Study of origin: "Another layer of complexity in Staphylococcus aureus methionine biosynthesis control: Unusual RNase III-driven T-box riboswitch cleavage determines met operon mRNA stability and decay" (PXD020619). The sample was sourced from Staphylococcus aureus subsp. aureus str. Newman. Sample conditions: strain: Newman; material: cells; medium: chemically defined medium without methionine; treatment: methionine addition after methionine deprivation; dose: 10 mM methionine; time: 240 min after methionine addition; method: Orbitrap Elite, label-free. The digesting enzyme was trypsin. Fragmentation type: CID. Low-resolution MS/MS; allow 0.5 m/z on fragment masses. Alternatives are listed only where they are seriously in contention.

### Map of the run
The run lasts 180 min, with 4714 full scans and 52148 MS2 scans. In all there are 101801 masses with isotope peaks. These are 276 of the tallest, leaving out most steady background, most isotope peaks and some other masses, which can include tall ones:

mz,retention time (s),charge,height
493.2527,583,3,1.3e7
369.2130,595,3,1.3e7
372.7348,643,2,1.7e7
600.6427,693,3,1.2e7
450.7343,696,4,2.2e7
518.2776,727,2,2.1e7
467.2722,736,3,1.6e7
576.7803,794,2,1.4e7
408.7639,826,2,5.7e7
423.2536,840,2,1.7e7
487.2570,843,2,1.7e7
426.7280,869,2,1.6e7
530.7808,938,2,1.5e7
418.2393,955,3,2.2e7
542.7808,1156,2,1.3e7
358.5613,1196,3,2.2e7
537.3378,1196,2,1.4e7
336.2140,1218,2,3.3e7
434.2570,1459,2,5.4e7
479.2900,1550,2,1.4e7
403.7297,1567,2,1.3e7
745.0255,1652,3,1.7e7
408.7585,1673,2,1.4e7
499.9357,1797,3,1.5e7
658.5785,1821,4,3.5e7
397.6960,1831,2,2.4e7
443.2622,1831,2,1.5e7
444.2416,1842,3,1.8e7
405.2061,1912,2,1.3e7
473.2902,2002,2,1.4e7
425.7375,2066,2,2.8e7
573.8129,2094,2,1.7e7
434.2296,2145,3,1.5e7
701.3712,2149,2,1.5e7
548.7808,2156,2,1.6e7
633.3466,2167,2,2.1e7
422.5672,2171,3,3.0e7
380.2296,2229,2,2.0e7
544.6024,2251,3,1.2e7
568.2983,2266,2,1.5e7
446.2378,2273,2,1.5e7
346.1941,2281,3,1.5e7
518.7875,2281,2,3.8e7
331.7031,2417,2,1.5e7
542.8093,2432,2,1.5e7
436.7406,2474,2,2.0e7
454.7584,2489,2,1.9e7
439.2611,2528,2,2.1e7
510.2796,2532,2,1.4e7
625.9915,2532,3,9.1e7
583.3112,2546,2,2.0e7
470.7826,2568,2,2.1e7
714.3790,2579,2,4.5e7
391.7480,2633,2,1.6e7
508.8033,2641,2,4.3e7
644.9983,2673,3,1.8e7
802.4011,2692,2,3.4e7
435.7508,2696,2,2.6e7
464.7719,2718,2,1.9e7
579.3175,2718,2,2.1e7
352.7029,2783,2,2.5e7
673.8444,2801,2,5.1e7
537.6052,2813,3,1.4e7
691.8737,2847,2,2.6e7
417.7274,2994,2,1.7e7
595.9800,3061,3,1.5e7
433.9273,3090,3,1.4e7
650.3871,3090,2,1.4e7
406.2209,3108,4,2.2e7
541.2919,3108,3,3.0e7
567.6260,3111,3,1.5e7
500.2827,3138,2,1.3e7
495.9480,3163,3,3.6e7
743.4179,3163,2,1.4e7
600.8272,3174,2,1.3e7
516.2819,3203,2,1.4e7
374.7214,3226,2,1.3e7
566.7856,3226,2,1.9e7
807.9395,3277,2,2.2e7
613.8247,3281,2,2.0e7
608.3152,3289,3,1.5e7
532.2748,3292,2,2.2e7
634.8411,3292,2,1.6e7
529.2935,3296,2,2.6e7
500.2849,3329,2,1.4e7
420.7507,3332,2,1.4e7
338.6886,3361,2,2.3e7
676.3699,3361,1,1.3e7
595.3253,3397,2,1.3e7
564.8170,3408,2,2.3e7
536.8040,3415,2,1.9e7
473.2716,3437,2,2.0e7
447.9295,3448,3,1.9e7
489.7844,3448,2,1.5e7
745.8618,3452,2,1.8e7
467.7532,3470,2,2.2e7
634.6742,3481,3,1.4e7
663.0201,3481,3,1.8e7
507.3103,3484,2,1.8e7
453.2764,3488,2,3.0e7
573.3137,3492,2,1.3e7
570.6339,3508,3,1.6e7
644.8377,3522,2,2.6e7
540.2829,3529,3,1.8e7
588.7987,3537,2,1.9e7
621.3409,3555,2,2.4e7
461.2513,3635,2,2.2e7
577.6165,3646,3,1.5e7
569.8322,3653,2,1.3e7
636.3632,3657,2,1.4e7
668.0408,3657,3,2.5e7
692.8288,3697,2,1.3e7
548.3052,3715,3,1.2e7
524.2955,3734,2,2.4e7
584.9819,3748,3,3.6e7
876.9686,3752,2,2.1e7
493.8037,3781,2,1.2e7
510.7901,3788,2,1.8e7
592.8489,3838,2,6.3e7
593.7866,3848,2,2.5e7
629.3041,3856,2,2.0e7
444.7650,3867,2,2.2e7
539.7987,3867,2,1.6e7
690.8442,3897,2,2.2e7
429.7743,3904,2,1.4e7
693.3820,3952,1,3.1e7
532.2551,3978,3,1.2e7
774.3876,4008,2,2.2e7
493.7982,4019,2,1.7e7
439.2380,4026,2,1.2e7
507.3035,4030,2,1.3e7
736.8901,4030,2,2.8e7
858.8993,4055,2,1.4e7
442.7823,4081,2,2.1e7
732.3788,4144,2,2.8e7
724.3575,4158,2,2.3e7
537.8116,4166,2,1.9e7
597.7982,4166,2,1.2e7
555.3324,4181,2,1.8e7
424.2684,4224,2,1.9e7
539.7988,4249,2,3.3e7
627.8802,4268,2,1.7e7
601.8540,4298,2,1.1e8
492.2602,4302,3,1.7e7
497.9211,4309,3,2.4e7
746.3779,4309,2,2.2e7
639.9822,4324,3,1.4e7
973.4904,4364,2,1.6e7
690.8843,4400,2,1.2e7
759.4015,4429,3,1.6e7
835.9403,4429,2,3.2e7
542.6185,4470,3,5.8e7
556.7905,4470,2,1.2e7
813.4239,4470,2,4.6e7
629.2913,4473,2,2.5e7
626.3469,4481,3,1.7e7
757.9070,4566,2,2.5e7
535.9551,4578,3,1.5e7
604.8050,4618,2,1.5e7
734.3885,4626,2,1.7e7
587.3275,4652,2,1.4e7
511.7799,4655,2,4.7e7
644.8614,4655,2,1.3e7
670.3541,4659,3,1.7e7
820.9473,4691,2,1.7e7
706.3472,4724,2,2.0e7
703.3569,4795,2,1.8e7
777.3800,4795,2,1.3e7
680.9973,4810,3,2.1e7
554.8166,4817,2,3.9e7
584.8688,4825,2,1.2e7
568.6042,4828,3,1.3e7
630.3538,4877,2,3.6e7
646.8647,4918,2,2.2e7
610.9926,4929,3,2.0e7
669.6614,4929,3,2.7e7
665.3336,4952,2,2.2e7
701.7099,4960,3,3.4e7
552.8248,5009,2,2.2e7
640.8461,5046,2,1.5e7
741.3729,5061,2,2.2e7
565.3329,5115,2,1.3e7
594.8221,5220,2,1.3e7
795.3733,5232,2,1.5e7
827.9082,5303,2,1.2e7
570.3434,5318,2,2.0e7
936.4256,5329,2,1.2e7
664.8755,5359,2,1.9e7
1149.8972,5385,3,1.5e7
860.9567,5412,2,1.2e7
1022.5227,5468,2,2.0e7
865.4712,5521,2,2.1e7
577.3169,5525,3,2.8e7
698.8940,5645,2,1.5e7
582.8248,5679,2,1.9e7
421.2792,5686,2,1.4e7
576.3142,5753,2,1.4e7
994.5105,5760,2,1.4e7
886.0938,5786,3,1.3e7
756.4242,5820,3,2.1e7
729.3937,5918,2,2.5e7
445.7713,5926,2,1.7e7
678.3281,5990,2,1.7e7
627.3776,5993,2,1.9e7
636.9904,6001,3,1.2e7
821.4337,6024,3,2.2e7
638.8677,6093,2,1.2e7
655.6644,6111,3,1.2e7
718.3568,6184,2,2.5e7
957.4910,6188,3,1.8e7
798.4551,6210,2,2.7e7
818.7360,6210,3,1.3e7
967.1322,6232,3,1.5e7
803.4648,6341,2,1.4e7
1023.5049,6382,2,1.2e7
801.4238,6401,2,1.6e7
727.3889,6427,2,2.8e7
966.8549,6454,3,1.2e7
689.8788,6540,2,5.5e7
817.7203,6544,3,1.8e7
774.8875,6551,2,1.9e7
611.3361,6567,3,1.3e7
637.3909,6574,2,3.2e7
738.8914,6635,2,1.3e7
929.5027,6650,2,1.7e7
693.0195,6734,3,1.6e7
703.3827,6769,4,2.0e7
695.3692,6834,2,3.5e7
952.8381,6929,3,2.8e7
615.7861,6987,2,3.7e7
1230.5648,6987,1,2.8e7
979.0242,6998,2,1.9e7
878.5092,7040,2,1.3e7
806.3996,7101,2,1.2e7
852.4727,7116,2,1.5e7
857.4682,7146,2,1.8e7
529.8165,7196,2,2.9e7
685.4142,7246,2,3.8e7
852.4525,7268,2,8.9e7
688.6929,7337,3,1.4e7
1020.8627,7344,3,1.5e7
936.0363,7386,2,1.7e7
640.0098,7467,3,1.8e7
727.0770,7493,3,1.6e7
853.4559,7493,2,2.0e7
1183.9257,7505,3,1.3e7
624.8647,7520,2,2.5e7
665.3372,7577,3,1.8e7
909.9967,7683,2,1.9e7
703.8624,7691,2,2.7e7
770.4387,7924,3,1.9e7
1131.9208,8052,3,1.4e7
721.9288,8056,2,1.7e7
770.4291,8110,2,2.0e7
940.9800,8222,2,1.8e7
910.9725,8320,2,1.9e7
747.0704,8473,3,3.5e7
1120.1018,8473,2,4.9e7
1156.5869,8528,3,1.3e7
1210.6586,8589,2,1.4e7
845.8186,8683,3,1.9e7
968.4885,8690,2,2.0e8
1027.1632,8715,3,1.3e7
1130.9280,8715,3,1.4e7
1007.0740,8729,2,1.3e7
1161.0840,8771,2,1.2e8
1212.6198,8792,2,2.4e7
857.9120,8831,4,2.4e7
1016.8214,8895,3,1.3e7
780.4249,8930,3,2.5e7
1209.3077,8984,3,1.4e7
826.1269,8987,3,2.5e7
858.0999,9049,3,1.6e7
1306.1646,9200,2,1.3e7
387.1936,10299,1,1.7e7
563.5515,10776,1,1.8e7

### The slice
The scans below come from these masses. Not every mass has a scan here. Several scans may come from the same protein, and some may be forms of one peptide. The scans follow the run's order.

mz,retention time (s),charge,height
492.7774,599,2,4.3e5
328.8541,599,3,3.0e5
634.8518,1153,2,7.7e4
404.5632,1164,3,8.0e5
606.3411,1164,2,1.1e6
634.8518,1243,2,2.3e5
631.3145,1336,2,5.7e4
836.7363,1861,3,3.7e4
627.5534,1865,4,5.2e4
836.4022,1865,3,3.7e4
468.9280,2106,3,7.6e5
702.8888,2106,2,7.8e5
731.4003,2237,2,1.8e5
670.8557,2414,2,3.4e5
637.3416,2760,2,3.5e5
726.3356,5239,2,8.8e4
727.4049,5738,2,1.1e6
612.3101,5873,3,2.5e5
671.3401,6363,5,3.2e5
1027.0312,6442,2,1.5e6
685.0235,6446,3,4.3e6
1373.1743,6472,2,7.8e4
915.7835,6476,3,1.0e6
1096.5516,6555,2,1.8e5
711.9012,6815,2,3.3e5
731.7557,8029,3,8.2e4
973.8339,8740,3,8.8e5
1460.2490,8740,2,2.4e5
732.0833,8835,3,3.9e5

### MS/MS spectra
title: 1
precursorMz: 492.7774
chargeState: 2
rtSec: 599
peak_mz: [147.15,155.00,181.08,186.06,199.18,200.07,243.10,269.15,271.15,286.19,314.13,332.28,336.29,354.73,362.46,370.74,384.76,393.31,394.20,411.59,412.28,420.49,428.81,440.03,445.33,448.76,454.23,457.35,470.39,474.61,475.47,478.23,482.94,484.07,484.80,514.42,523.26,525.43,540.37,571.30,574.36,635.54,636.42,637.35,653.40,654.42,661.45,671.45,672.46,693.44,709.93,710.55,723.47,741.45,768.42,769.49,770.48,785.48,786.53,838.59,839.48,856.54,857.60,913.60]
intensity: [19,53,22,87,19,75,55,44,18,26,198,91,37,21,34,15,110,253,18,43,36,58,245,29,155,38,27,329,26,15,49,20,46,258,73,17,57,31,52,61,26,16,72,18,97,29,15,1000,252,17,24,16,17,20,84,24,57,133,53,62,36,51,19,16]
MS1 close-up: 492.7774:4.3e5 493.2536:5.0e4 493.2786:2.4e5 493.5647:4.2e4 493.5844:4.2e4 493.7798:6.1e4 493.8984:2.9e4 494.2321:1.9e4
Proposed peptide: AGANPEIGKK
Confidence: 0.99
Assignments:
- 147.15: y1
- 200.07: b3
- 286.19: a4
- 314.13: b4
- 332.28: y3
- 336.29: y6²⁺
- 393.31: y7²⁺ or b5-H2O
- 428.81: y8²⁺
- 445.33: y4
- 457.35: y9²⁺
- 484.07: precursor-H2O²⁺
- 523.26: b6-NH3
- 540.37: b6
- 574.36: y5
- 636.42: b7-NH3
- 637.35: b7-NH3 iso1
- 653.40: b7
- 671.45: y6
- 672.46: y6 iso1
- 768.42: y7-NH3
- 769.49: y7-NH3 iso1
- 785.48: y7
- 786.53: y7 iso1
- 856.54: y8
- 857.60: y8 iso1

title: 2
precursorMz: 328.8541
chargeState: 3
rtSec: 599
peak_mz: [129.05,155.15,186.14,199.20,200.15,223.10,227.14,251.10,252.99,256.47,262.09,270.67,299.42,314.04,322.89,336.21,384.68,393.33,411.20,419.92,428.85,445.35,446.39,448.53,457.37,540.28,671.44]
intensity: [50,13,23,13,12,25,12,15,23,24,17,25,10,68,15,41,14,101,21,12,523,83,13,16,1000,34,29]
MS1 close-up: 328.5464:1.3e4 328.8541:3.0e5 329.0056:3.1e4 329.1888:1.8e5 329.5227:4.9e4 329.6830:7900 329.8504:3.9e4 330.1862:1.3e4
Same neutral mass as scan 1, at another charge and at about the same time. Shared peaks include scan 1's b4, b6, y4, y6, y6²⁺, y8²⁺ and y9²⁺.
Proposed peptide: AGANPEIGKK
Confidence: 0.99
Assignments:
- 129.05: b2
- 223.10: y4²⁺
- 270.67: b6²⁺
- 314.04: b4
- 336.21: y6²⁺
- 393.33: y7²⁺
- 411.20: b5
- 428.85: y8²⁺
- 445.35: y4
- 446.39: y4 iso1
- 457.37: y9²⁺
- 540.28: b6
- 671.44: y6

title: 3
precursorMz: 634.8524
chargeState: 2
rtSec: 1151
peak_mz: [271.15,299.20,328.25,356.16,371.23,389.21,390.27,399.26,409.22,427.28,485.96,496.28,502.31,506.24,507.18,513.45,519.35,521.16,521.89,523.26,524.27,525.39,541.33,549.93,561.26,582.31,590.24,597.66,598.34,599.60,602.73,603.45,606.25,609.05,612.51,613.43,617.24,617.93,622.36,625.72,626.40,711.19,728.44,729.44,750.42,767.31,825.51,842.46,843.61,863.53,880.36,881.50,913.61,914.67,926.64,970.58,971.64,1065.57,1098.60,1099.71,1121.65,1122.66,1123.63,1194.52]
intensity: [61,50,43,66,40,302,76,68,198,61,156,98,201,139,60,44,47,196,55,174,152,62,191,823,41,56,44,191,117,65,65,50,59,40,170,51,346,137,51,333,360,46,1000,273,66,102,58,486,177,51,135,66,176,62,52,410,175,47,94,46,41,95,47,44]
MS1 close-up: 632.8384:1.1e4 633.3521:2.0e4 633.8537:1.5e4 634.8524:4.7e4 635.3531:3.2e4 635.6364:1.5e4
Proposed peptide: GLGAGANPEIGK[+57.0215]K
Confidence: 0.65
Other candidates: GLGAGANPEIGKK[+57.0215] (0.10)
Assignments for the first candidate:
- 271.15: a4
- 299.20: b4
- 328.25: a5
- 356.16: b5
- 371.23: y3-H2O
- 389.21: y3
- 390.27: y3 iso1
- 399.26: a6
- 409.22: b6-H2O
- 427.28: b6
- 485.96: y9²⁺
- 502.31: y4
- 521.16: y10²⁺
- 523.26: b7-H2O
- 541.33: b7
- 549.93: y11²⁺
- 625.72: precursor-H2O²⁺
- 728.44: y6
- 729.44: y6 iso1
- 750.42: b9-NH3
- 767.31: b9
- 825.51: y7-NH3
- 842.46: y7
- 843.61: y7 iso1
- 863.53: b10-NH3
- 880.36: b10
- 881.50: b10 iso1
- 913.61: y8
- 914.67: y8 iso1
- 970.58: y9
- 971.64: y9 iso1
- 1098.60: y11
- 1099.71: y11 iso1
- 1122.66: b12
- 1123.63: b12 iso1

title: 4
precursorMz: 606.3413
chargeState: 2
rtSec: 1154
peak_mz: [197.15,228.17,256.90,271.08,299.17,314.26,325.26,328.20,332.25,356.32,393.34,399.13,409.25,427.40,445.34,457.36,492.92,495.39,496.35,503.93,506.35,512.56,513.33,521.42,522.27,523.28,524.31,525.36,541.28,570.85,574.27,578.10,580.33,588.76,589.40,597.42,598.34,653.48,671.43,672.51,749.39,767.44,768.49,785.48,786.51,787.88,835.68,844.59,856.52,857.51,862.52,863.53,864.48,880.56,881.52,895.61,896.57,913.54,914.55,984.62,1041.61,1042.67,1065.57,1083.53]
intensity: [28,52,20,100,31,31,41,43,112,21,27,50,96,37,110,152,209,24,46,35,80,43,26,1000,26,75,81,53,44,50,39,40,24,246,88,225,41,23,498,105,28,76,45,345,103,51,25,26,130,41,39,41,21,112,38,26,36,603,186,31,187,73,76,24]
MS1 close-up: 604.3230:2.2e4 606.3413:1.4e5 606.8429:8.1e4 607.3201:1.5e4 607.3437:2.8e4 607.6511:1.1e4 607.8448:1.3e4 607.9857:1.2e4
Relative to scan 2, this peptide measures about 227.13 Da heavier. The peaks in common include scan 2's y4, y6, y7²⁺ and y9²⁺. Shifted by that mass: that scan's b2 to 356.32 (b5 here), b4 to 541.28 (b7 here).
Proposed peptide: GLGAGANPEIGKK
Confidence: 0.99
Assignments:
- 228.17: b3
- 299.17: b4
- 314.26: y3-H2O
- 328.20: a5
- 332.25: y3
- 356.32: b5
- 393.34: y7²⁺
- 409.25: b6-H2O
- 445.34: y4
- 457.36: y9²⁺
- 492.92: y10²⁺
- 521.42: y11²⁺
- 523.28: b7-H2O
- 524.31: b7-NH3
- 541.28: b7
- 574.27: y5
- 597.42: precursor-H2O²⁺
- 653.48: y6-H2O
- 671.43: y6
- 672.51: y6 iso1
- 749.39: b9-H2O
- 785.48: y7
- 786.51: y7 iso1
- 856.52: y8
- 857.51: y8 iso1
- 862.52: b10-H2O
- 863.53: b10-NH3
- 864.48: b10-NH3 iso1
- 880.56: b10
- 881.52: b10 iso1
- 895.61: y9-H2O
- 896.57: y9-NH3
- 913.54: y9
- 914.55: y9 iso1
- 984.62: y10
- 1041.61: y11
- 1042.67: y11 iso1
- 1065.57: b12

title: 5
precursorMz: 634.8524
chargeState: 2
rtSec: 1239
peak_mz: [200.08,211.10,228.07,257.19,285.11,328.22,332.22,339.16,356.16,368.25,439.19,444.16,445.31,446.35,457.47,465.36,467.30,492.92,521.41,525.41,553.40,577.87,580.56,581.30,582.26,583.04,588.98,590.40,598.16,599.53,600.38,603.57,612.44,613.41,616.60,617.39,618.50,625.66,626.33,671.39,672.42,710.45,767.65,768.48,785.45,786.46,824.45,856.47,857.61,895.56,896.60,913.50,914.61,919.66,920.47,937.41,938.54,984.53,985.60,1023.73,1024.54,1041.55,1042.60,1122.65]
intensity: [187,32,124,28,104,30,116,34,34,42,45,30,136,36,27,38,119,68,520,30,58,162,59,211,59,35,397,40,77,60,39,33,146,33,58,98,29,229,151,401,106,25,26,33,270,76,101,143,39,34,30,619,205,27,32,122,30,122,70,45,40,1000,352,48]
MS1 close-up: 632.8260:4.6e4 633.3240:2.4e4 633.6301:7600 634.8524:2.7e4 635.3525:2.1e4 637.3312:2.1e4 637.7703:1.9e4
Compared with scan 4, the neutral mass is about 57.02 Da heavier. The peaks in common include that scan's y6, y7, y8, y9, y10, y10²⁺, y11 and y11²⁺. Moved by the same mass: scan 4's b3 to 285.11, b4 to 356.16, b7 to 598.16, b10 to 937.41, b12 to 1122.65.
Proposed peptide: [+57.0215]-GLGAGANPEIGKK
Confidence: 0.55
Assignments:
- 200.08: a2
- 228.07: b2
- 285.11: b3
- 328.22: a4
- 332.22: y3
- 356.16: b4
- 445.31: y4
- 446.35: y4 iso1
- 492.92: y10²⁺
- 521.41: y11²⁺
- 577.87: y12²⁺
- 581.30: b7-NH3
- 582.26: b7-NH3 iso1
- 598.16: b7
- 625.66: precursor-H2O²⁺
- 671.39: y6
- 672.42: y6 iso1
- 768.48: y7-NH3
- 785.45: y7
- 786.46: y7 iso1
- 824.45: b9
- 856.47: y8
- 857.61: y8 iso1
- 895.56: y9-H2O
- 913.50: y9
- 914.61: y9 iso1
- 920.47: b10-NH3
- 937.41: b10
- 938.54: b10 iso1
- 984.53: y10
- 985.60: y10 iso1
- 1041.55: y11
- 1042.60: y11 iso1
- 1122.65: b12

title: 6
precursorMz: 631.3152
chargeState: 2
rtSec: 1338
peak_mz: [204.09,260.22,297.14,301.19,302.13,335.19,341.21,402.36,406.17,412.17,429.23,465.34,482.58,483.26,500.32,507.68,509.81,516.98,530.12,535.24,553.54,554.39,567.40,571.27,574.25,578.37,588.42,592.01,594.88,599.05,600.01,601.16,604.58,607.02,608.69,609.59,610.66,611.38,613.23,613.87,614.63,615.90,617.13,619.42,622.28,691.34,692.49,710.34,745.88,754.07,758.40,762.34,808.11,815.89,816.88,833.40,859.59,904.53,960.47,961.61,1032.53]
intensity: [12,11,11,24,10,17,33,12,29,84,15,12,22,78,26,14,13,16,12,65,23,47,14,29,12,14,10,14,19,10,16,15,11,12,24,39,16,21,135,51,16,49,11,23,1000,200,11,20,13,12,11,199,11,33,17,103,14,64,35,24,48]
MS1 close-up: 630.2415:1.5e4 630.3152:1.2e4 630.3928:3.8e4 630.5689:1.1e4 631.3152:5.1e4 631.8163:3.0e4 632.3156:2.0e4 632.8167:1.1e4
Proposed peptide: QTQAAAGVEAM[+57.0215]K
Confidence: 0.50
Other candidates: QTQAAAGVEAMK[+57.0215] (0.20)
Assignments for the first candidate:
- 341.21: b3-NH3
- 406.17: y3
- 412.17: b4-NH3
- 483.26: b5-NH3
- 500.32: b5
- 535.24: y4
- 554.39: b6-NH3
- 571.27: b6
- 611.38: b7-NH3
- 622.28: precursor-H2O²⁺
- 691.34: y6
- 692.49: y6 iso1
- 710.34: b8-NH3
- 762.34: y7
- 833.40: y8
- 904.53: y9
- 1032.53: y10

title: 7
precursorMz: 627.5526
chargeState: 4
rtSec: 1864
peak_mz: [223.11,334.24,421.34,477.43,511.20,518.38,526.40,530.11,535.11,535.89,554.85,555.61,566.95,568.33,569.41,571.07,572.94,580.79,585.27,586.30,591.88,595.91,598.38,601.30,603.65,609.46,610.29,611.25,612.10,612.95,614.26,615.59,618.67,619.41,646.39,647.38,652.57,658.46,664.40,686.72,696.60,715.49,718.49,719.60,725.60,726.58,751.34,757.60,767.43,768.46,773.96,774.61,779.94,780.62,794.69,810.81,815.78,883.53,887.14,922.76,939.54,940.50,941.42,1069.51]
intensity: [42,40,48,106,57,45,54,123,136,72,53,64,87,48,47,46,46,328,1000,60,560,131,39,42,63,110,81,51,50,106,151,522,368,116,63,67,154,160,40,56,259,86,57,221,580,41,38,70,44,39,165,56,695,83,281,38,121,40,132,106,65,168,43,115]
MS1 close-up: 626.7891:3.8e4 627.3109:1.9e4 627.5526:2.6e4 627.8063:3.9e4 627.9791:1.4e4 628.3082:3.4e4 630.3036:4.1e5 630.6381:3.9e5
Proposed peptide: GLYSNEAGQGTGPHAAAAAEVSHPSK
Confidence: 0.98
Assignments:
- 334.24: b3
- 421.34: b4
- 477.43: y15³⁺
- 530.11: y17³⁺
- 535.11: b5
- 591.88: y19³⁺
- 615.59: y20³⁺
- 658.46: y21³⁺
- 664.40: b6
- 696.60: y22³⁺
- 715.49: y15²⁺
- 725.60: y23³⁺
- 779.94: y24³⁺
- 794.69: y17²⁺
- 887.14: y19²⁺
- 922.76: y20²⁺

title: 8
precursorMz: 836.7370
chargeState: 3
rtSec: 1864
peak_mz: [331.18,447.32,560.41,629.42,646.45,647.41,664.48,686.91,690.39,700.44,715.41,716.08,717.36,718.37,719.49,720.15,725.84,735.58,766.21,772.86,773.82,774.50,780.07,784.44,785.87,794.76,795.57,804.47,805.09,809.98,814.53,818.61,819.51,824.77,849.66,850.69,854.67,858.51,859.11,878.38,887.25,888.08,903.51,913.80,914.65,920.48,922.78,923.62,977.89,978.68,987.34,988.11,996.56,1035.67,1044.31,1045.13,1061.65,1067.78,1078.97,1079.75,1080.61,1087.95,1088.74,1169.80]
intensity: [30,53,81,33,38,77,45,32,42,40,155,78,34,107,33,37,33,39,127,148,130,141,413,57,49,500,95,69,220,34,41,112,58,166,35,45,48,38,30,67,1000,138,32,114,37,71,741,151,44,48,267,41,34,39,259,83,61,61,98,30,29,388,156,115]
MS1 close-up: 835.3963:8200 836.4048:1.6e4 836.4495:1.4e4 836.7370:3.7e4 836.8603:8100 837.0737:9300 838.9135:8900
Proposed peptide: GLYSNEAGQGTGPHAAAAAEVSHPSK at M+1
Confidence: 0.95
Assignments:
- 331.18: y3
- 664.48: b6
- 686.91: y14²⁺
- 715.41: y15²⁺
- 717.36: b7-H2O
- 718.37: b7-NH3
- 719.49: b7-NH3 iso1
- 766.21: y16²⁺
- 780.07: y24³⁺
- 794.76: y17²⁺
- 818.61: b18-H2O²⁺
- 858.51: y18²⁺
- 887.25: y19²⁺
- 920.48: b9
- 922.78: y20²⁺
- 987.34: y21²⁺
- 996.56: y10
- 1044.31: y22²⁺
- 1087.95: y23²⁺

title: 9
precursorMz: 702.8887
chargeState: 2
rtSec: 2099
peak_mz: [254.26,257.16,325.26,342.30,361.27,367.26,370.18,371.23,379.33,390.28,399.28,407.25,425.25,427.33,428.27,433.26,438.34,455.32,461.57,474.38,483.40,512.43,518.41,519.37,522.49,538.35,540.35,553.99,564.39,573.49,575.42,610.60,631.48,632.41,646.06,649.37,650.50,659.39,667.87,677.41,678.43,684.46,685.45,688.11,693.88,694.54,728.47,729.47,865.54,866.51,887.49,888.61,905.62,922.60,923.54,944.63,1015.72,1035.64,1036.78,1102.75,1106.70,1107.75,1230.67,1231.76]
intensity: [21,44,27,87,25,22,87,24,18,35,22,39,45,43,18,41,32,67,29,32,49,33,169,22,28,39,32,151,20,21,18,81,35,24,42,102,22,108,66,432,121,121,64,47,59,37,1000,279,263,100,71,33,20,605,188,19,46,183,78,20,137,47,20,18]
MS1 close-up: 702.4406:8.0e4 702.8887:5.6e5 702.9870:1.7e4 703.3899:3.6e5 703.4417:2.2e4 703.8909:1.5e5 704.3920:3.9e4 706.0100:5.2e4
Proposed peptide: GGAIALGHPIGASGAR
Confidence: 0.99
Assignments:
- 342.30: a5
- 370.18: b5
- 371.23: b5 iso1
- 390.28: y4
- 433.26: y9²⁺
- 455.32: a6
- 483.40: b6
- 512.43: a7
- 518.41: y6
- 519.37: y6 iso1
- 522.49: b7-H2O
- 540.35: b7
- 553.99: y12²⁺
- 610.60: y13²⁺
- 631.48: y7
- 646.06: y14²⁺
- 649.37: a8
- 659.39: b8-H2O
- 677.41: b8
- 678.43: b8 iso1
- 728.47: y8
- 729.47: y8 iso1
- 865.54: y9
- 866.51: y9 iso1
- 887.49: b10
- 888.61: b10 iso1
- 922.60: y10
- 923.54: y10 iso1
- 944.63: b11
- 1015.72: b12
- 1035.64: y11
- 1036.78: y11 iso1
- 1102.75: b13
- 1106.70: y12
- 1107.75: y12 iso1
- 1230.67: b15
- 1231.76: b15 iso1

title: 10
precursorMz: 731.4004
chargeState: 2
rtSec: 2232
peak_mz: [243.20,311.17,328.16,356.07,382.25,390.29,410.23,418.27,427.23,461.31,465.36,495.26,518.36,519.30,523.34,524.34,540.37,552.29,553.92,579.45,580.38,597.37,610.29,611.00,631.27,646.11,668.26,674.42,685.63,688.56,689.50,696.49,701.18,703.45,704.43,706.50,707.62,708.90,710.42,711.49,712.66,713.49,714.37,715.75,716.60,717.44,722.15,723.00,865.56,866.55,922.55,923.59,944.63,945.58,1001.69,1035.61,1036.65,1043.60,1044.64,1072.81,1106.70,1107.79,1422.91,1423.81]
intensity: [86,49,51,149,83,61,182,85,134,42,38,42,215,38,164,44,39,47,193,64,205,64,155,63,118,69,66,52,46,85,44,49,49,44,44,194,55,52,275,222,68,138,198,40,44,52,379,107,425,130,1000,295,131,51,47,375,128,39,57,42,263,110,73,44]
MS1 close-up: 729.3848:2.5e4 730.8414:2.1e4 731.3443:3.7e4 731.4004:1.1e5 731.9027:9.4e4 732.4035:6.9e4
Against scan 9, this peptide measures about 57.02 Da heavier. Recurring here: scan 9's y7, y9, y10, y11, y12, y12²⁺, y13²⁺ and y14²⁺. Moved by the same mass: that scan's b5 to 427.23, b6 to 540.37, b7 to 597.37, b10 to 944.63, b11 to 1001.69.
Proposed peptide: [+57.0215]-GGAIALGHPIGASGAR
Confidence: 0.75
Assignments:
- 243.20: b3
- 328.16: a4
- 390.29: y4
- 410.23: b5-NH3
- 427.23: b5
- 461.31: y5
- 518.36: y6
- 519.30: y6 iso1
- 523.34: b6-NH3
- 524.34: b6-NH3 iso1
- 540.37: b6
- 553.92: y12²⁺
- 579.45: b7-H2O
- 580.38: b13²⁺ or b7-NH3
- 597.37: b7
- 610.29: y13²⁺
- 631.27: y7
- 646.11: y14²⁺
- 674.42: y15²⁺
- 706.50: a8
- 710.42: y8-H2O
- 717.44: b8-NH3
- 722.15: precursor-H2O²⁺
- 865.56: y9
- 866.55: y9 iso1
- 922.55: y10
- 923.59: y10 iso1
- 944.63: b10
- 945.58: b10 iso1
- 1001.69: b11
- 1035.61: y11
- 1036.65: y11 iso1
- 1044.64: a12
- 1106.70: y12
- 1107.79: y12 iso1

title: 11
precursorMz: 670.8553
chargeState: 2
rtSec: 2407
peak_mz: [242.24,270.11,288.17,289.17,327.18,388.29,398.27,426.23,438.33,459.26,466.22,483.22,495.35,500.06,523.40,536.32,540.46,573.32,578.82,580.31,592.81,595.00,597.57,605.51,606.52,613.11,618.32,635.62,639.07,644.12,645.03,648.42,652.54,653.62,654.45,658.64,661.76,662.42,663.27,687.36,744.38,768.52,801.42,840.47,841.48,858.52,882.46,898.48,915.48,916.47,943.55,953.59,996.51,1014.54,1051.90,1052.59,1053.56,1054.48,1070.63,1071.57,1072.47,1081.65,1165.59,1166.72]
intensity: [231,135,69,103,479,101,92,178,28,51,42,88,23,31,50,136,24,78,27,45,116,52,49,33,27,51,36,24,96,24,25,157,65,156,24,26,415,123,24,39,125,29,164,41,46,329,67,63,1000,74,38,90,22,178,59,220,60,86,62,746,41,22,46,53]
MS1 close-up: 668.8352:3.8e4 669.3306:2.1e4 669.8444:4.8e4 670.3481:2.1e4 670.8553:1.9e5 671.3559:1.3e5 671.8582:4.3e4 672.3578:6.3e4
Proposed peptide: [+57.0215]-VIGVGGGGNNAVNR
Confidence: 0.85
Assignments:
- 242.24: a2
- 270.11: b2
- 289.17: y2
- 327.18: b3
- 388.29: y3
- 398.27: a4
- 426.23: b4
- 459.26: y4
- 483.22: b5
- 536.32: y12²⁺
- 540.46: b6
- 573.32: y5
- 592.81: y13²⁺
- 661.76: precursor-H2O²⁺
- 687.36: y6
- 744.38: y7
- 768.52: b9
- 801.42: y8
- 840.47: y9-H2O
- 841.48: y9-NH3
- 858.52: y9
- 882.46: b10
- 898.48: y10-NH3
- 915.48: y10
- 916.47: y10 iso1
- 953.59: b11
- 996.51: y11-H2O
- 1014.54: y11
- 1052.59: b12
- 1054.48: y12-NH3
- 1071.57: y12
- 1072.47: y12 iso1

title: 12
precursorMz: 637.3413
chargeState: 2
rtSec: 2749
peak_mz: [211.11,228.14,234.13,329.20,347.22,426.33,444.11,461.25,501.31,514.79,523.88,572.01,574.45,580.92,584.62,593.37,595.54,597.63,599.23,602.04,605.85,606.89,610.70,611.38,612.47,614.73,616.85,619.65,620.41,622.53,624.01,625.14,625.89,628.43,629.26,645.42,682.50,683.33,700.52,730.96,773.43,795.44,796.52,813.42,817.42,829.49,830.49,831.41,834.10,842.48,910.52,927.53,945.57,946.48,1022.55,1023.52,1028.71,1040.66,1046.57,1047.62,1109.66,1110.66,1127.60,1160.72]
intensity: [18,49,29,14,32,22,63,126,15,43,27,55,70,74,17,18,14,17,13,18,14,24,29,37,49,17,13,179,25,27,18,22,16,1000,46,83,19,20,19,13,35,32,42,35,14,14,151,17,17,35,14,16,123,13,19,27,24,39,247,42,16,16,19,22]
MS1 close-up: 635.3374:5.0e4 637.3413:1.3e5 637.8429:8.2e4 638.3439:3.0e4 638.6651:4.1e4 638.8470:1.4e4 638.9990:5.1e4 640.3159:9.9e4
Proposed peptide: INTDGQALNLSK
Confidence: 0.99
Assignments:
- 228.14: b2
- 234.13: y2
- 347.22: y3
- 426.33: b4-H2O
- 461.25: y4
- 514.79: y10-H2O²⁺
- 523.88: y10²⁺
- 574.45: y5
- 580.92: y11²⁺
- 611.38: b6-H2O
- 628.43: precursor-H2O²⁺
- 645.42: y6
- 683.33: b7-NH3
- 773.43: y7
- 795.44: b8-H2O
- 796.52: b8-NH3
- 830.49: y8
- 831.41: y8 iso1
- 945.57: y9
- 946.48: y9 iso1
- 1023.52: b10-NH3
- 1040.66: b10
- 1046.57: y10
- 1047.62: y10 iso1
- 1127.60: b11
- 1160.72: y11

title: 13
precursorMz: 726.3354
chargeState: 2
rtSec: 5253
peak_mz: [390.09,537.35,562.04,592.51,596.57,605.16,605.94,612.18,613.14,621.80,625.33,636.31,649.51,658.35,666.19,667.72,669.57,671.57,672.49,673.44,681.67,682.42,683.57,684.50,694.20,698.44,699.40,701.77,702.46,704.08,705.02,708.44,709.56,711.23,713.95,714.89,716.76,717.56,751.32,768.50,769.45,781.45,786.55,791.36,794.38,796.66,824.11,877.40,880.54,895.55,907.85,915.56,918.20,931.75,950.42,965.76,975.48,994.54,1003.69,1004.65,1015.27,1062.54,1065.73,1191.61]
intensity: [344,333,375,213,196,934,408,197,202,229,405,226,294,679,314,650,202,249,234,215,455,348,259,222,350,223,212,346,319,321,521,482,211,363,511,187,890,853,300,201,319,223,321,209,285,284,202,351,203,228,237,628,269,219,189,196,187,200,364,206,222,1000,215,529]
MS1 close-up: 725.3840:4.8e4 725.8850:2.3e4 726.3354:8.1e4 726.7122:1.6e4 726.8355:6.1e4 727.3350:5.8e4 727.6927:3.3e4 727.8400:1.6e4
Proposed peptide: M[+15.9949]LEFEQGFNHLA
Confidence: 0.99
Assignments:
- 390.09: b3
- 537.35: b4
- 596.57: y10²⁺
- 658.35: y6
- 666.19: b5
- 786.55: y7
- 794.38: b6
- 915.56: y8
- 1062.54: y9
- 1191.61: y10

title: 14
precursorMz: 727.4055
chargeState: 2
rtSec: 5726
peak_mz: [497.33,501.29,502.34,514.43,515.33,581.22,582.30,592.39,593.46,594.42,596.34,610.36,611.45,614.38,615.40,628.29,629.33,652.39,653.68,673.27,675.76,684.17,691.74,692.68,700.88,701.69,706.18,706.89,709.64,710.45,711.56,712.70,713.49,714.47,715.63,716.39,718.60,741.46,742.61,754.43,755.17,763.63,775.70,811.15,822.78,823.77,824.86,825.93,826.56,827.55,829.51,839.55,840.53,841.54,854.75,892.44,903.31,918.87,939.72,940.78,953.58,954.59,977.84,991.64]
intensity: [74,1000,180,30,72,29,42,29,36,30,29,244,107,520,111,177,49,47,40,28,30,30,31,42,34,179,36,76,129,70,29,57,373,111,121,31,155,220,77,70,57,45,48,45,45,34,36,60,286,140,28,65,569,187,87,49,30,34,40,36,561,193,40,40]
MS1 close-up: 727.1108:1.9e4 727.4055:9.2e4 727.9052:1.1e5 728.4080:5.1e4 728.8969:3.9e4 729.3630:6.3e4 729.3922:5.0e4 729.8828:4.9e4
Proposed peptide: [+57.0215]-AAVDTLIVIPNDR
Confidence: 0.35
Assignments:
- 497.33: b5-H2O
- 501.29: y4
- 502.34: y4 iso1
- 515.33: b5
- 596.34: y5-H2O
- 610.36: b6-H2O
- 611.45: b6-H2O iso1
- 614.38: y5
- 615.40: y5 iso1
- 628.29: b6
- 629.33: b6 iso1
- 713.49: y6
- 714.47: y6 iso1
- 718.60: precursor-H2O²⁺
- 741.46: b7
- 742.61: b7 iso1
- 826.56: y7
- 827.55: y7 iso1
- 840.53: b8
- 841.54: b8 iso1
- 953.58: b9
- 954.59: b9 iso1

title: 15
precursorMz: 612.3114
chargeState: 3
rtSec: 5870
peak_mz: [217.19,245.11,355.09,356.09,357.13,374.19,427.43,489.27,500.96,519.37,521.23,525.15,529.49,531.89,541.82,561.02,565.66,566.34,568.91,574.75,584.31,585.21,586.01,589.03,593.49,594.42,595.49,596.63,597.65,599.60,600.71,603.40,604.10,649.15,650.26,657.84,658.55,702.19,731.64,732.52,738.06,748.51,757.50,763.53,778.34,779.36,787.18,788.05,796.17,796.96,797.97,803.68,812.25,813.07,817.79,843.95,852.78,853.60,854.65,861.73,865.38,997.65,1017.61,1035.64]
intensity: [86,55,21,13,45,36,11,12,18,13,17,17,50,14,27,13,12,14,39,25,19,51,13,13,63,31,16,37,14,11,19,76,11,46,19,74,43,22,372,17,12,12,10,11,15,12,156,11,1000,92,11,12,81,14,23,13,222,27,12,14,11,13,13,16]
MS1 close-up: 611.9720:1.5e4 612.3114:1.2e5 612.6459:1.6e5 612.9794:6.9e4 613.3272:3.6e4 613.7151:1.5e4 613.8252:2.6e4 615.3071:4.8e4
Proposed peptide: MLEFEQGFNH[+57.0215]LATLK
Confidence: 0.60
Assignments:
- 217.19: a2
- 245.11: b2
- 374.19: b3
- 529.49: y9²⁺
- 568.91: y14³⁺
- 593.49: y10²⁺
- 657.84: y11²⁺
- 702.19: b11²⁺
- 731.64: y12²⁺
- 787.18: y13-H2O²⁺
- 796.17: y13²⁺
- 852.78: y14²⁺

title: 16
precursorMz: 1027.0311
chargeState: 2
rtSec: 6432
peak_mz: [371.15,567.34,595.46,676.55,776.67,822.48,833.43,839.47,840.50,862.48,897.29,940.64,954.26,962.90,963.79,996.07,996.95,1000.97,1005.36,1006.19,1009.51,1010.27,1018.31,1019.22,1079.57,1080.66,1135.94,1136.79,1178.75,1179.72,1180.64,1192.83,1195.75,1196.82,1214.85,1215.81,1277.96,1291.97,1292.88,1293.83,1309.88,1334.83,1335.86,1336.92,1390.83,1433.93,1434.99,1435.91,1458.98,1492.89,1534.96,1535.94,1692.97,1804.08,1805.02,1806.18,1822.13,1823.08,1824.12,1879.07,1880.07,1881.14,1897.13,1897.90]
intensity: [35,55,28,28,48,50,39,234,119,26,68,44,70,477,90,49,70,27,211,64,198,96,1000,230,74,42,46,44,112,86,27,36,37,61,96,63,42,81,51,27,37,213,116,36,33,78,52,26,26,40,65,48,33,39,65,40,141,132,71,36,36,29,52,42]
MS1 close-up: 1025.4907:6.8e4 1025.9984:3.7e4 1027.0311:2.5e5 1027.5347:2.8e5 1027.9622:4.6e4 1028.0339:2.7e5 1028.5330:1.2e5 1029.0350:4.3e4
Proposed peptide: EMGALTVGVVTRPFSFEGR
Confidence: 0.99
Assignments:
- 371.15: b4-H2O
- 595.46: y5
- 676.55: y12²⁺
- 776.67: y14²⁺
- 822.48: y7-NH3
- 839.47: y7
- 897.29: y17²⁺
- 962.90: y18²⁺
- 1018.31: precursor-H2O²⁺
- 1079.57: y9-NH3
- 1080.66: y9-NH3 iso1
- 1178.75: y10-NH3
- 1179.72: y10-NH3 iso1
- 1195.75: y10
- 1196.82: b12-H2O
- 1214.85: b12
- 1215.81: b12 iso1
- 1334.83: y12-NH3
- 1335.86: y12-NH3 iso1
- 1433.93: y13-NH3
- 1434.99: y13-NH3 iso1
- 1458.98: b14
- 1534.96: y14-NH3
- 1535.94: y14-NH3 iso1
- 1692.97: b16
- 1804.08: b17-H2O
- 1805.02: b17-NH3
- 1806.18: b17-NH3 iso1
- 1822.13: b17
- 1823.08: b17 iso1
- 1879.07: b18
- 1880.07: b18 iso1

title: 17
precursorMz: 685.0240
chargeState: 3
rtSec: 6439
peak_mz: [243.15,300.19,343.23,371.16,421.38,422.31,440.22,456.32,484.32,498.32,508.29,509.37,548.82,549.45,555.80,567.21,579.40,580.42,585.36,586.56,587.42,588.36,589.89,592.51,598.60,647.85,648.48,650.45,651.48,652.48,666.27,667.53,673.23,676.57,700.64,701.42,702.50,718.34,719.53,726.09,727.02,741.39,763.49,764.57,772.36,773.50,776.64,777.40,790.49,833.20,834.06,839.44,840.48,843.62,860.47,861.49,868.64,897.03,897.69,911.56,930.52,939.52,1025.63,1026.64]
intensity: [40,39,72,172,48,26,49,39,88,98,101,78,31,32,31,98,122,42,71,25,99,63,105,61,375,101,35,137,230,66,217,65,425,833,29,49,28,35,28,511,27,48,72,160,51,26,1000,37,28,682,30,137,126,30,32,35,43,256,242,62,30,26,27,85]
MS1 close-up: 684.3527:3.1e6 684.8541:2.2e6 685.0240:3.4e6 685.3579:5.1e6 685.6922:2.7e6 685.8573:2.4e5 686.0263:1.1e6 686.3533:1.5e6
Same neutral mass as scan 16, in a different charge state and at about the same time. The peaks in common include that scan's y7, y12²⁺, y14²⁺ and y17²⁺.
Proposed peptide: EMGALTVGVVTRPFSFEGR
Confidence: 0.99
Assignments:
- 243.15: b2-H2O
- 300.19: b3-H2O
- 343.23: y3-H2O
- 371.16: b4-H2O
- 484.32: b5-H2O or y13³⁺
- 498.32: y8²⁺
- 508.29: y4
- 548.82: y9²⁺
- 579.40: y16³⁺
- 585.36: b6-H2O
- 586.56: b6-H2O iso1
- 598.60: y10²⁺ or y17³⁺
- 676.57: y12²⁺
- 726.09: y13²⁺
- 741.39: b8-H2O
- 764.57: b15-H2O²⁺
- 776.64: y14²⁺
- 833.20: y15²⁺
- 839.44: y7
- 868.64: y16²⁺
- 897.03: y17²⁺
- 911.56: b17²⁺

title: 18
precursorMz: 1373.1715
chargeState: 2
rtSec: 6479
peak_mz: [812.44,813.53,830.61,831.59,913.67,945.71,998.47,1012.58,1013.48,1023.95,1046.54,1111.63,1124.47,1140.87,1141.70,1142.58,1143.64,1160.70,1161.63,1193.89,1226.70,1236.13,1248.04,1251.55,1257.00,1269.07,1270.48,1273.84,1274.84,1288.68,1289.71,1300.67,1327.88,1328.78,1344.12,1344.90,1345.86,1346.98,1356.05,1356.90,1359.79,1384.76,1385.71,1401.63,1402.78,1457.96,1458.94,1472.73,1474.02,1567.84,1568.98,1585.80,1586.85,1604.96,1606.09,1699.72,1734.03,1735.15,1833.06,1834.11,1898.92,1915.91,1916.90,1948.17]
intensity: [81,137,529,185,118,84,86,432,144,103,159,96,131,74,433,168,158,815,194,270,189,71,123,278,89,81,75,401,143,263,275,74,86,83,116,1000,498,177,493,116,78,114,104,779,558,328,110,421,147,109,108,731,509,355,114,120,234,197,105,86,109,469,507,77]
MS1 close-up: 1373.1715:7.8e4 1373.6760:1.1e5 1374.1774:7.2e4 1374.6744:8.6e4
Relative to scan 12, this peptide measures about 1471.66 Da heavier. Recurring here: scan 12's y8, y9, y10 and y11.
Proposed peptide: MIDHGMNNVEFIAINTDGQALNLSK
Confidence: 0.99
Assignments:
- 813.53: y8-NH3
- 830.61: y8
- 831.59: y8 iso1
- 945.71: y9
- 1012.58: b9
- 1013.48: b9 iso1
- 1046.54: y10
- 1141.70: b10
- 1142.58: b10 iso1
- 1160.70: y11
- 1161.63: y11 iso1
- 1193.89: y22²⁺
- 1270.48: b11-H2O
- 1273.84: y12
- 1274.84: y12 iso1
- 1288.68: b11
- 1344.90: y13
- 1345.86: y13 iso1
- 1384.76: b12-NH3
- 1385.71: b12-NH3 iso1
- 1401.63: b12
- 1402.78: b12 iso1
- 1457.96: y14
- 1458.94: y14 iso1
- 1472.73: b13
- 1567.84: b14-H2O
- 1568.98: b14-H2O iso1
- 1585.80: b14
- 1586.85: b14 iso1
- 1604.96: y15
- 1606.09: y15 iso1
- 1734.03: y16
- 1735.15: y16 iso1
- 1833.06: y17
- 1834.11: y17 iso1
- 1898.92: b17-NH3
- 1915.91: b17
- 1916.90: b17 iso1

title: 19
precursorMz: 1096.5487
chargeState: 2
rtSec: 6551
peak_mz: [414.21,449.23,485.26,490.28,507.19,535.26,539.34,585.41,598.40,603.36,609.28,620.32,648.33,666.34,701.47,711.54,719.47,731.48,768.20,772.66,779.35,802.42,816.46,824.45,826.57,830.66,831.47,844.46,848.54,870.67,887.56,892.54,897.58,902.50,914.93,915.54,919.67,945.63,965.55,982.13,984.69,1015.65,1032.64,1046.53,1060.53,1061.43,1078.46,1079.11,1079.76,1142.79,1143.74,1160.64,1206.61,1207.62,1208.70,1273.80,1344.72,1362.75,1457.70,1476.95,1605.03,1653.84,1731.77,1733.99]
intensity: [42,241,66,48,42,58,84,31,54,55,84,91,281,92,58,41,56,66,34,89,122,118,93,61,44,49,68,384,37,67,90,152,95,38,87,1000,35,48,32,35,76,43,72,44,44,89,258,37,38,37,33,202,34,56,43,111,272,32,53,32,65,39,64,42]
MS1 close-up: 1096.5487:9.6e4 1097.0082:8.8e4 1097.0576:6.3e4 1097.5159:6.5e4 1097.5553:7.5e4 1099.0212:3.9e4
Relative to scan 18, the neutral mass is about 553.25 Da lighter. Recurring here: scan 18's y8, y9, y10, y11, y12, y15 and y16. Moved by the same mass: that scan's b12 to 848.54 (b7 here), b13 to 919.67 (b8 here), b14 to 1032.64 (b9 here), b17 to 1362.75 (b12 here).
Proposed peptide: MNNVEFIAINTDGQALNLSK
Confidence: 0.90
Assignments:
- 830.66: y8
- 831.47: b7-NH3
- 848.54: b7
- 902.50: b8-NH3
- 919.67: b8
- 945.63: y9
- 1015.65: b9-NH3
- 1032.64: b9
- 1046.53: y10
- 1142.79: y11-H2O
- 1160.64: y11
- 1273.80: y12
- 1344.72: y13 or b12-H2O
- 1362.75: b12
- 1605.03: y15
- 1731.77: b16
- 1733.99: y16

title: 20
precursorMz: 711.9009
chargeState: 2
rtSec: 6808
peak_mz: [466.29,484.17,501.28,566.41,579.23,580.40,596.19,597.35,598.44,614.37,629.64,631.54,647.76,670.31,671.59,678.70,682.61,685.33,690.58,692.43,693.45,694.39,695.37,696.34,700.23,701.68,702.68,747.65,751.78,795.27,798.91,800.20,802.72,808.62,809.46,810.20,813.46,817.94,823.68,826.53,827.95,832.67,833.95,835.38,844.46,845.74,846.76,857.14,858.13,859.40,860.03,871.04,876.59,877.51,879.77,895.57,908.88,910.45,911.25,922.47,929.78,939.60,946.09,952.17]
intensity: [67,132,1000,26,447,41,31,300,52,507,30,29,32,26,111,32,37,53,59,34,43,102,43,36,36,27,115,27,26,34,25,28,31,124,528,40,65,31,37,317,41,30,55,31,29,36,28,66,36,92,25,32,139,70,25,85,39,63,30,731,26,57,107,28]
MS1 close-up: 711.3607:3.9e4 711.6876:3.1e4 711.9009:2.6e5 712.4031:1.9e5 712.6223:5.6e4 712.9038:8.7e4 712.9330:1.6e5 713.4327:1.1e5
Proposed peptide: [+26.0157]-AAVDTLIVIPNDR
Confidence: 0.40
Assignments:
- 466.29: b5-H2O
- 484.17: b5
- 501.28: y4
- 597.35: b6
- 598.44: b6 iso1
- 614.37: y5
- 692.43: b7-H2O
- 702.68: precursor-H2O²⁺
- 809.46: b8
- 826.53: y7
- 922.47: b9
- 939.60: y8

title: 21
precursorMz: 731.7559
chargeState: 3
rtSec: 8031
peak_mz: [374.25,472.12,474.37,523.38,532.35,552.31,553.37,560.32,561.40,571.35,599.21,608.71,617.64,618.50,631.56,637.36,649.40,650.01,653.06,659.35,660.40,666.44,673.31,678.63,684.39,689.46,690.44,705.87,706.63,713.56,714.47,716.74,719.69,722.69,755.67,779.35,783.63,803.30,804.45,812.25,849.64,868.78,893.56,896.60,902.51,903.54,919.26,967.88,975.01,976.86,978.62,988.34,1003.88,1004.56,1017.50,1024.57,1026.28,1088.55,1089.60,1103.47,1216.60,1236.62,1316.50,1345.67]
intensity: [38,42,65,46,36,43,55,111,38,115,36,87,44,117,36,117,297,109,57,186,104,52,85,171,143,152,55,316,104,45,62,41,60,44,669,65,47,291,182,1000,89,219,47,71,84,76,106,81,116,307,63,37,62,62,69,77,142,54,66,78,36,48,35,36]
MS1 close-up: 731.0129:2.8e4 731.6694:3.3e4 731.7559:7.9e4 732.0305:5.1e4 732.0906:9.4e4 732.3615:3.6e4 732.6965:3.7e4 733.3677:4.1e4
Proposed peptide: AAVDTLIVIPNDRLLDIVDK
Confidence: 0.99
Assignments:
- 474.37: y4
- 553.37: b6-H2O
- 571.35: b6
- 649.40: y11²⁺
- 666.44: b7-H2O
- 684.39: b7 or y6-H2O
- 705.87: y12²⁺
- 755.67: y13²⁺
- 783.63: b8
- 803.30: b15²⁺ or y14-H2O²⁺
- 812.25: y14²⁺
- 868.78: y15²⁺
- 896.60: b9
- 919.26: y16²⁺
- 976.86: y17²⁺
- 1026.28: y18²⁺
- 1089.60: b11-H2O

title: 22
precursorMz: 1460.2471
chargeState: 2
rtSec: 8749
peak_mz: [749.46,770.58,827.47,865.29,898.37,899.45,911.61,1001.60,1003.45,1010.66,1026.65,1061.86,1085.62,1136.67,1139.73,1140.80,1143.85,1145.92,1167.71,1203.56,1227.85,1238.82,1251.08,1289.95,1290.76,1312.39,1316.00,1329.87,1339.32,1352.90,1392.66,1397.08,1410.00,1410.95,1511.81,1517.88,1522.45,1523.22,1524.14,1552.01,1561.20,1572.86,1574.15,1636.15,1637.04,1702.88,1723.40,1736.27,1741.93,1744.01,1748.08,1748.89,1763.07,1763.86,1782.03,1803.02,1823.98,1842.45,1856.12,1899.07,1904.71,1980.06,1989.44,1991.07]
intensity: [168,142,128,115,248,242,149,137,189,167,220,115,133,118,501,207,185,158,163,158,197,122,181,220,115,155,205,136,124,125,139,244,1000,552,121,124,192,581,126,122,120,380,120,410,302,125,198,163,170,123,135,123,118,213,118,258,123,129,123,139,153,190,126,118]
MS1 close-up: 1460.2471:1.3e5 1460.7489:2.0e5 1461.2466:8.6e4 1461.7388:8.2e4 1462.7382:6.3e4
Proposed peptide: ETGLNPSEIDEVIIGNVLQAGQGQNPAR
Confidence: 0.90
Assignments:
- 770.58: y7
- 827.47: y8
- 898.37: y9
- 1026.65: y10
- 1139.73: y11
- 1140.80: y11 iso1
- 1167.71: b11-H2O
- 1203.56: y23²⁺
- 1238.82: y12
- 1352.90: y13
- 1410.00: y14
- 1410.95: y14 iso1
- 1523.22: y15
- 1524.14: y15 iso1
- 1636.15: y16
- 1637.04: y16 iso1
- 1763.07: b17-H2O

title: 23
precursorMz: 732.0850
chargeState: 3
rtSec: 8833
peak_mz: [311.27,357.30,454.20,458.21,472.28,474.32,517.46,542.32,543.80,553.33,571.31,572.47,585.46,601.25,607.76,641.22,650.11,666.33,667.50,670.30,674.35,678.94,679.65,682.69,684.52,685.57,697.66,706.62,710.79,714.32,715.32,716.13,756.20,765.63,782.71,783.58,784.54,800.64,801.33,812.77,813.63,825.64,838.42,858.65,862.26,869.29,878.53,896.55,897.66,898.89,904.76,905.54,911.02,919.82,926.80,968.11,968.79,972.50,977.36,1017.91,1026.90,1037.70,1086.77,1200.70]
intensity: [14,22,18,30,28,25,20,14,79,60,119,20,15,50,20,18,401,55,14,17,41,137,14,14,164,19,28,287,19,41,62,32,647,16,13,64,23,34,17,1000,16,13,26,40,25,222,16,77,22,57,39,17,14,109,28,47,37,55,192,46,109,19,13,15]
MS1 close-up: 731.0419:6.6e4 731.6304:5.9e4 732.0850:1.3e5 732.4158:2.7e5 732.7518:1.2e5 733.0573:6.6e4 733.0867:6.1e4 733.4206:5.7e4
Compared with scan 21, this peptide measures about 0.99 Da heavier. Recurring here: scan 21's b6, b8, b9 and y4.
Proposed peptide: AAVDTLIVIPN[+0.9840]DRLLDIVDK
Confidence: 0.95
Assignments:
- 357.30: b4
- 458.21: b5
- 474.32: y4
- 553.33: b6-H2O
- 571.31: b6
- 572.47: b6 iso1
- 650.11: y11²⁺
- 678.94: y18-H2O³⁺
- 684.52: b7
- 685.57: b7 iso1
- 706.62: y12²⁺
- 756.20: y13²⁺
- 783.58: b8
- 784.54: b8 iso1
- 812.77: y14²⁺
- 869.29: y15²⁺
- 896.55: b9
- 897.66: b9 iso1
- 919.82: y16²⁺
- 968.11: y17-H2O²⁺
- 977.36: y17²⁺
- 1026.90: y18²⁺

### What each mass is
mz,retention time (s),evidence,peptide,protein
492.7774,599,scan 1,AGANPEIGKK,ftsZ
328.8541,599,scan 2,AGANPEIGKK,ftsZ
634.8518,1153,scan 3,GLGAGANPEIGK[+57.0215]K (uncertain),"ftsZ, if the peptide is right"
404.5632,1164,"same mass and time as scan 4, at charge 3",GLGAGANPEIGKK,ftsZ
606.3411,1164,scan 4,GLGAGANPEIGKK,ftsZ
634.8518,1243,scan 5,[+57.0215]-GLGAGANPEIGKK (uncertain),"ftsZ, if the peptide is right"
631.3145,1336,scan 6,QTQAAAGVEAM[+57.0215]K (uncertain),"ftsZ, if the peptide is right"
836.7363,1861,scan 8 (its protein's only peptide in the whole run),GLYSNEAGQGTGPHAAAAAEVSHPSK at M+1,Na+/alanine symporter family protein (A0A0H3K7V2) (rests on one peptide)
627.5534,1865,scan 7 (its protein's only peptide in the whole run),GLYSNEAGQGTGPHAAAAAEVSHPSK,Na+/alanine symporter family protein (A0A0H3K7V2) (rests on one peptide)
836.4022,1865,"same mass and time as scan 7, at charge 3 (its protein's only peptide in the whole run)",GLYSNEAGQGTGPHAAAAAEVSHPSK,Na+/alanine symporter family protein (A0A0H3K7V2) (rests on one peptide)
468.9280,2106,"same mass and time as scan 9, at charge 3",GGAIALGHPIGASGAR,SAV0354
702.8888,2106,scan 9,GGAIALGHPIGASGAR,SAV0354
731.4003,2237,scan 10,[+57.0215]-GGAIALGHPIGASGAR (uncertain),"SAV0354, if the peptide is right"
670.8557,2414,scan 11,[+57.0215]-VIGVGGGGNNAVNR,ftsZ
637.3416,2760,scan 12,INTDGQALNLSK,ftsZ
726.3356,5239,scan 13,M[+15.9949]LEFEQGFNHLA,ftsZ
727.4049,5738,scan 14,[+57.0215]-AAVDTLIVIPNDR (only a guess),"ftsZ, if the peptide is right"
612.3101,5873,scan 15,MLEFEQGFNH[+57.0215]LATLK (uncertain),"ftsZ, if the peptide is right"
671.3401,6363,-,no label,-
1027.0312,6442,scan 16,EMGALTVGVVTRPFSFEGR,ftsZ
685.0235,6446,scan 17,EMGALTVGVVTRPFSFEGR,ftsZ
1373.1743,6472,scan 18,MIDHGMNNVEFIAINTDGQALNLSK,ftsZ
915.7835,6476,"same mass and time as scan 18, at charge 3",MIDHGMNNVEFIAINTDGQALNLSK,ftsZ
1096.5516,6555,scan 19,MNNVEFIAINTDGQALNLSK,ftsZ
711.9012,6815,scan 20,[+26.0157]-AAVDTLIVIPNDR (only a guess),"ftsZ, if the peptide is right"
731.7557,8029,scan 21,AAVDTLIVIPNDRLLDIVDK,ftsZ
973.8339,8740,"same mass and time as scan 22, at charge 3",ETGLNPSEIDEVIIGNVLQAGQGQNPAR,SAV0354
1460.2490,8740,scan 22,ETGLNPSEIDEVIIGNVLQAGQGQNPAR,SAV0354
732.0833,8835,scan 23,AAVDTLIVIPN[+0.9840]DRLLDIVDK,ftsZ

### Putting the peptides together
- Scans 1, 2, 4, 11, 12, 13, 16, 17, 18, 19, 21 and 23: 9 peptides of Cell division protein FtsZ (ftsZ, P0A031). These scans cover residues 1-12, 16-54, 68-80, 123-141 and 156-175 of its 390 residues. Scans 3, 5, 6, 14, 15 and 20 may belong here too.
- Scans 9 and 22: 2 peptides of Probable acetyl-CoA acyltransferase (SAV0354, Q99WM3). These scans cover residues 40-67 and 342-357 of its 393 residues. Scan 10 may belong here too.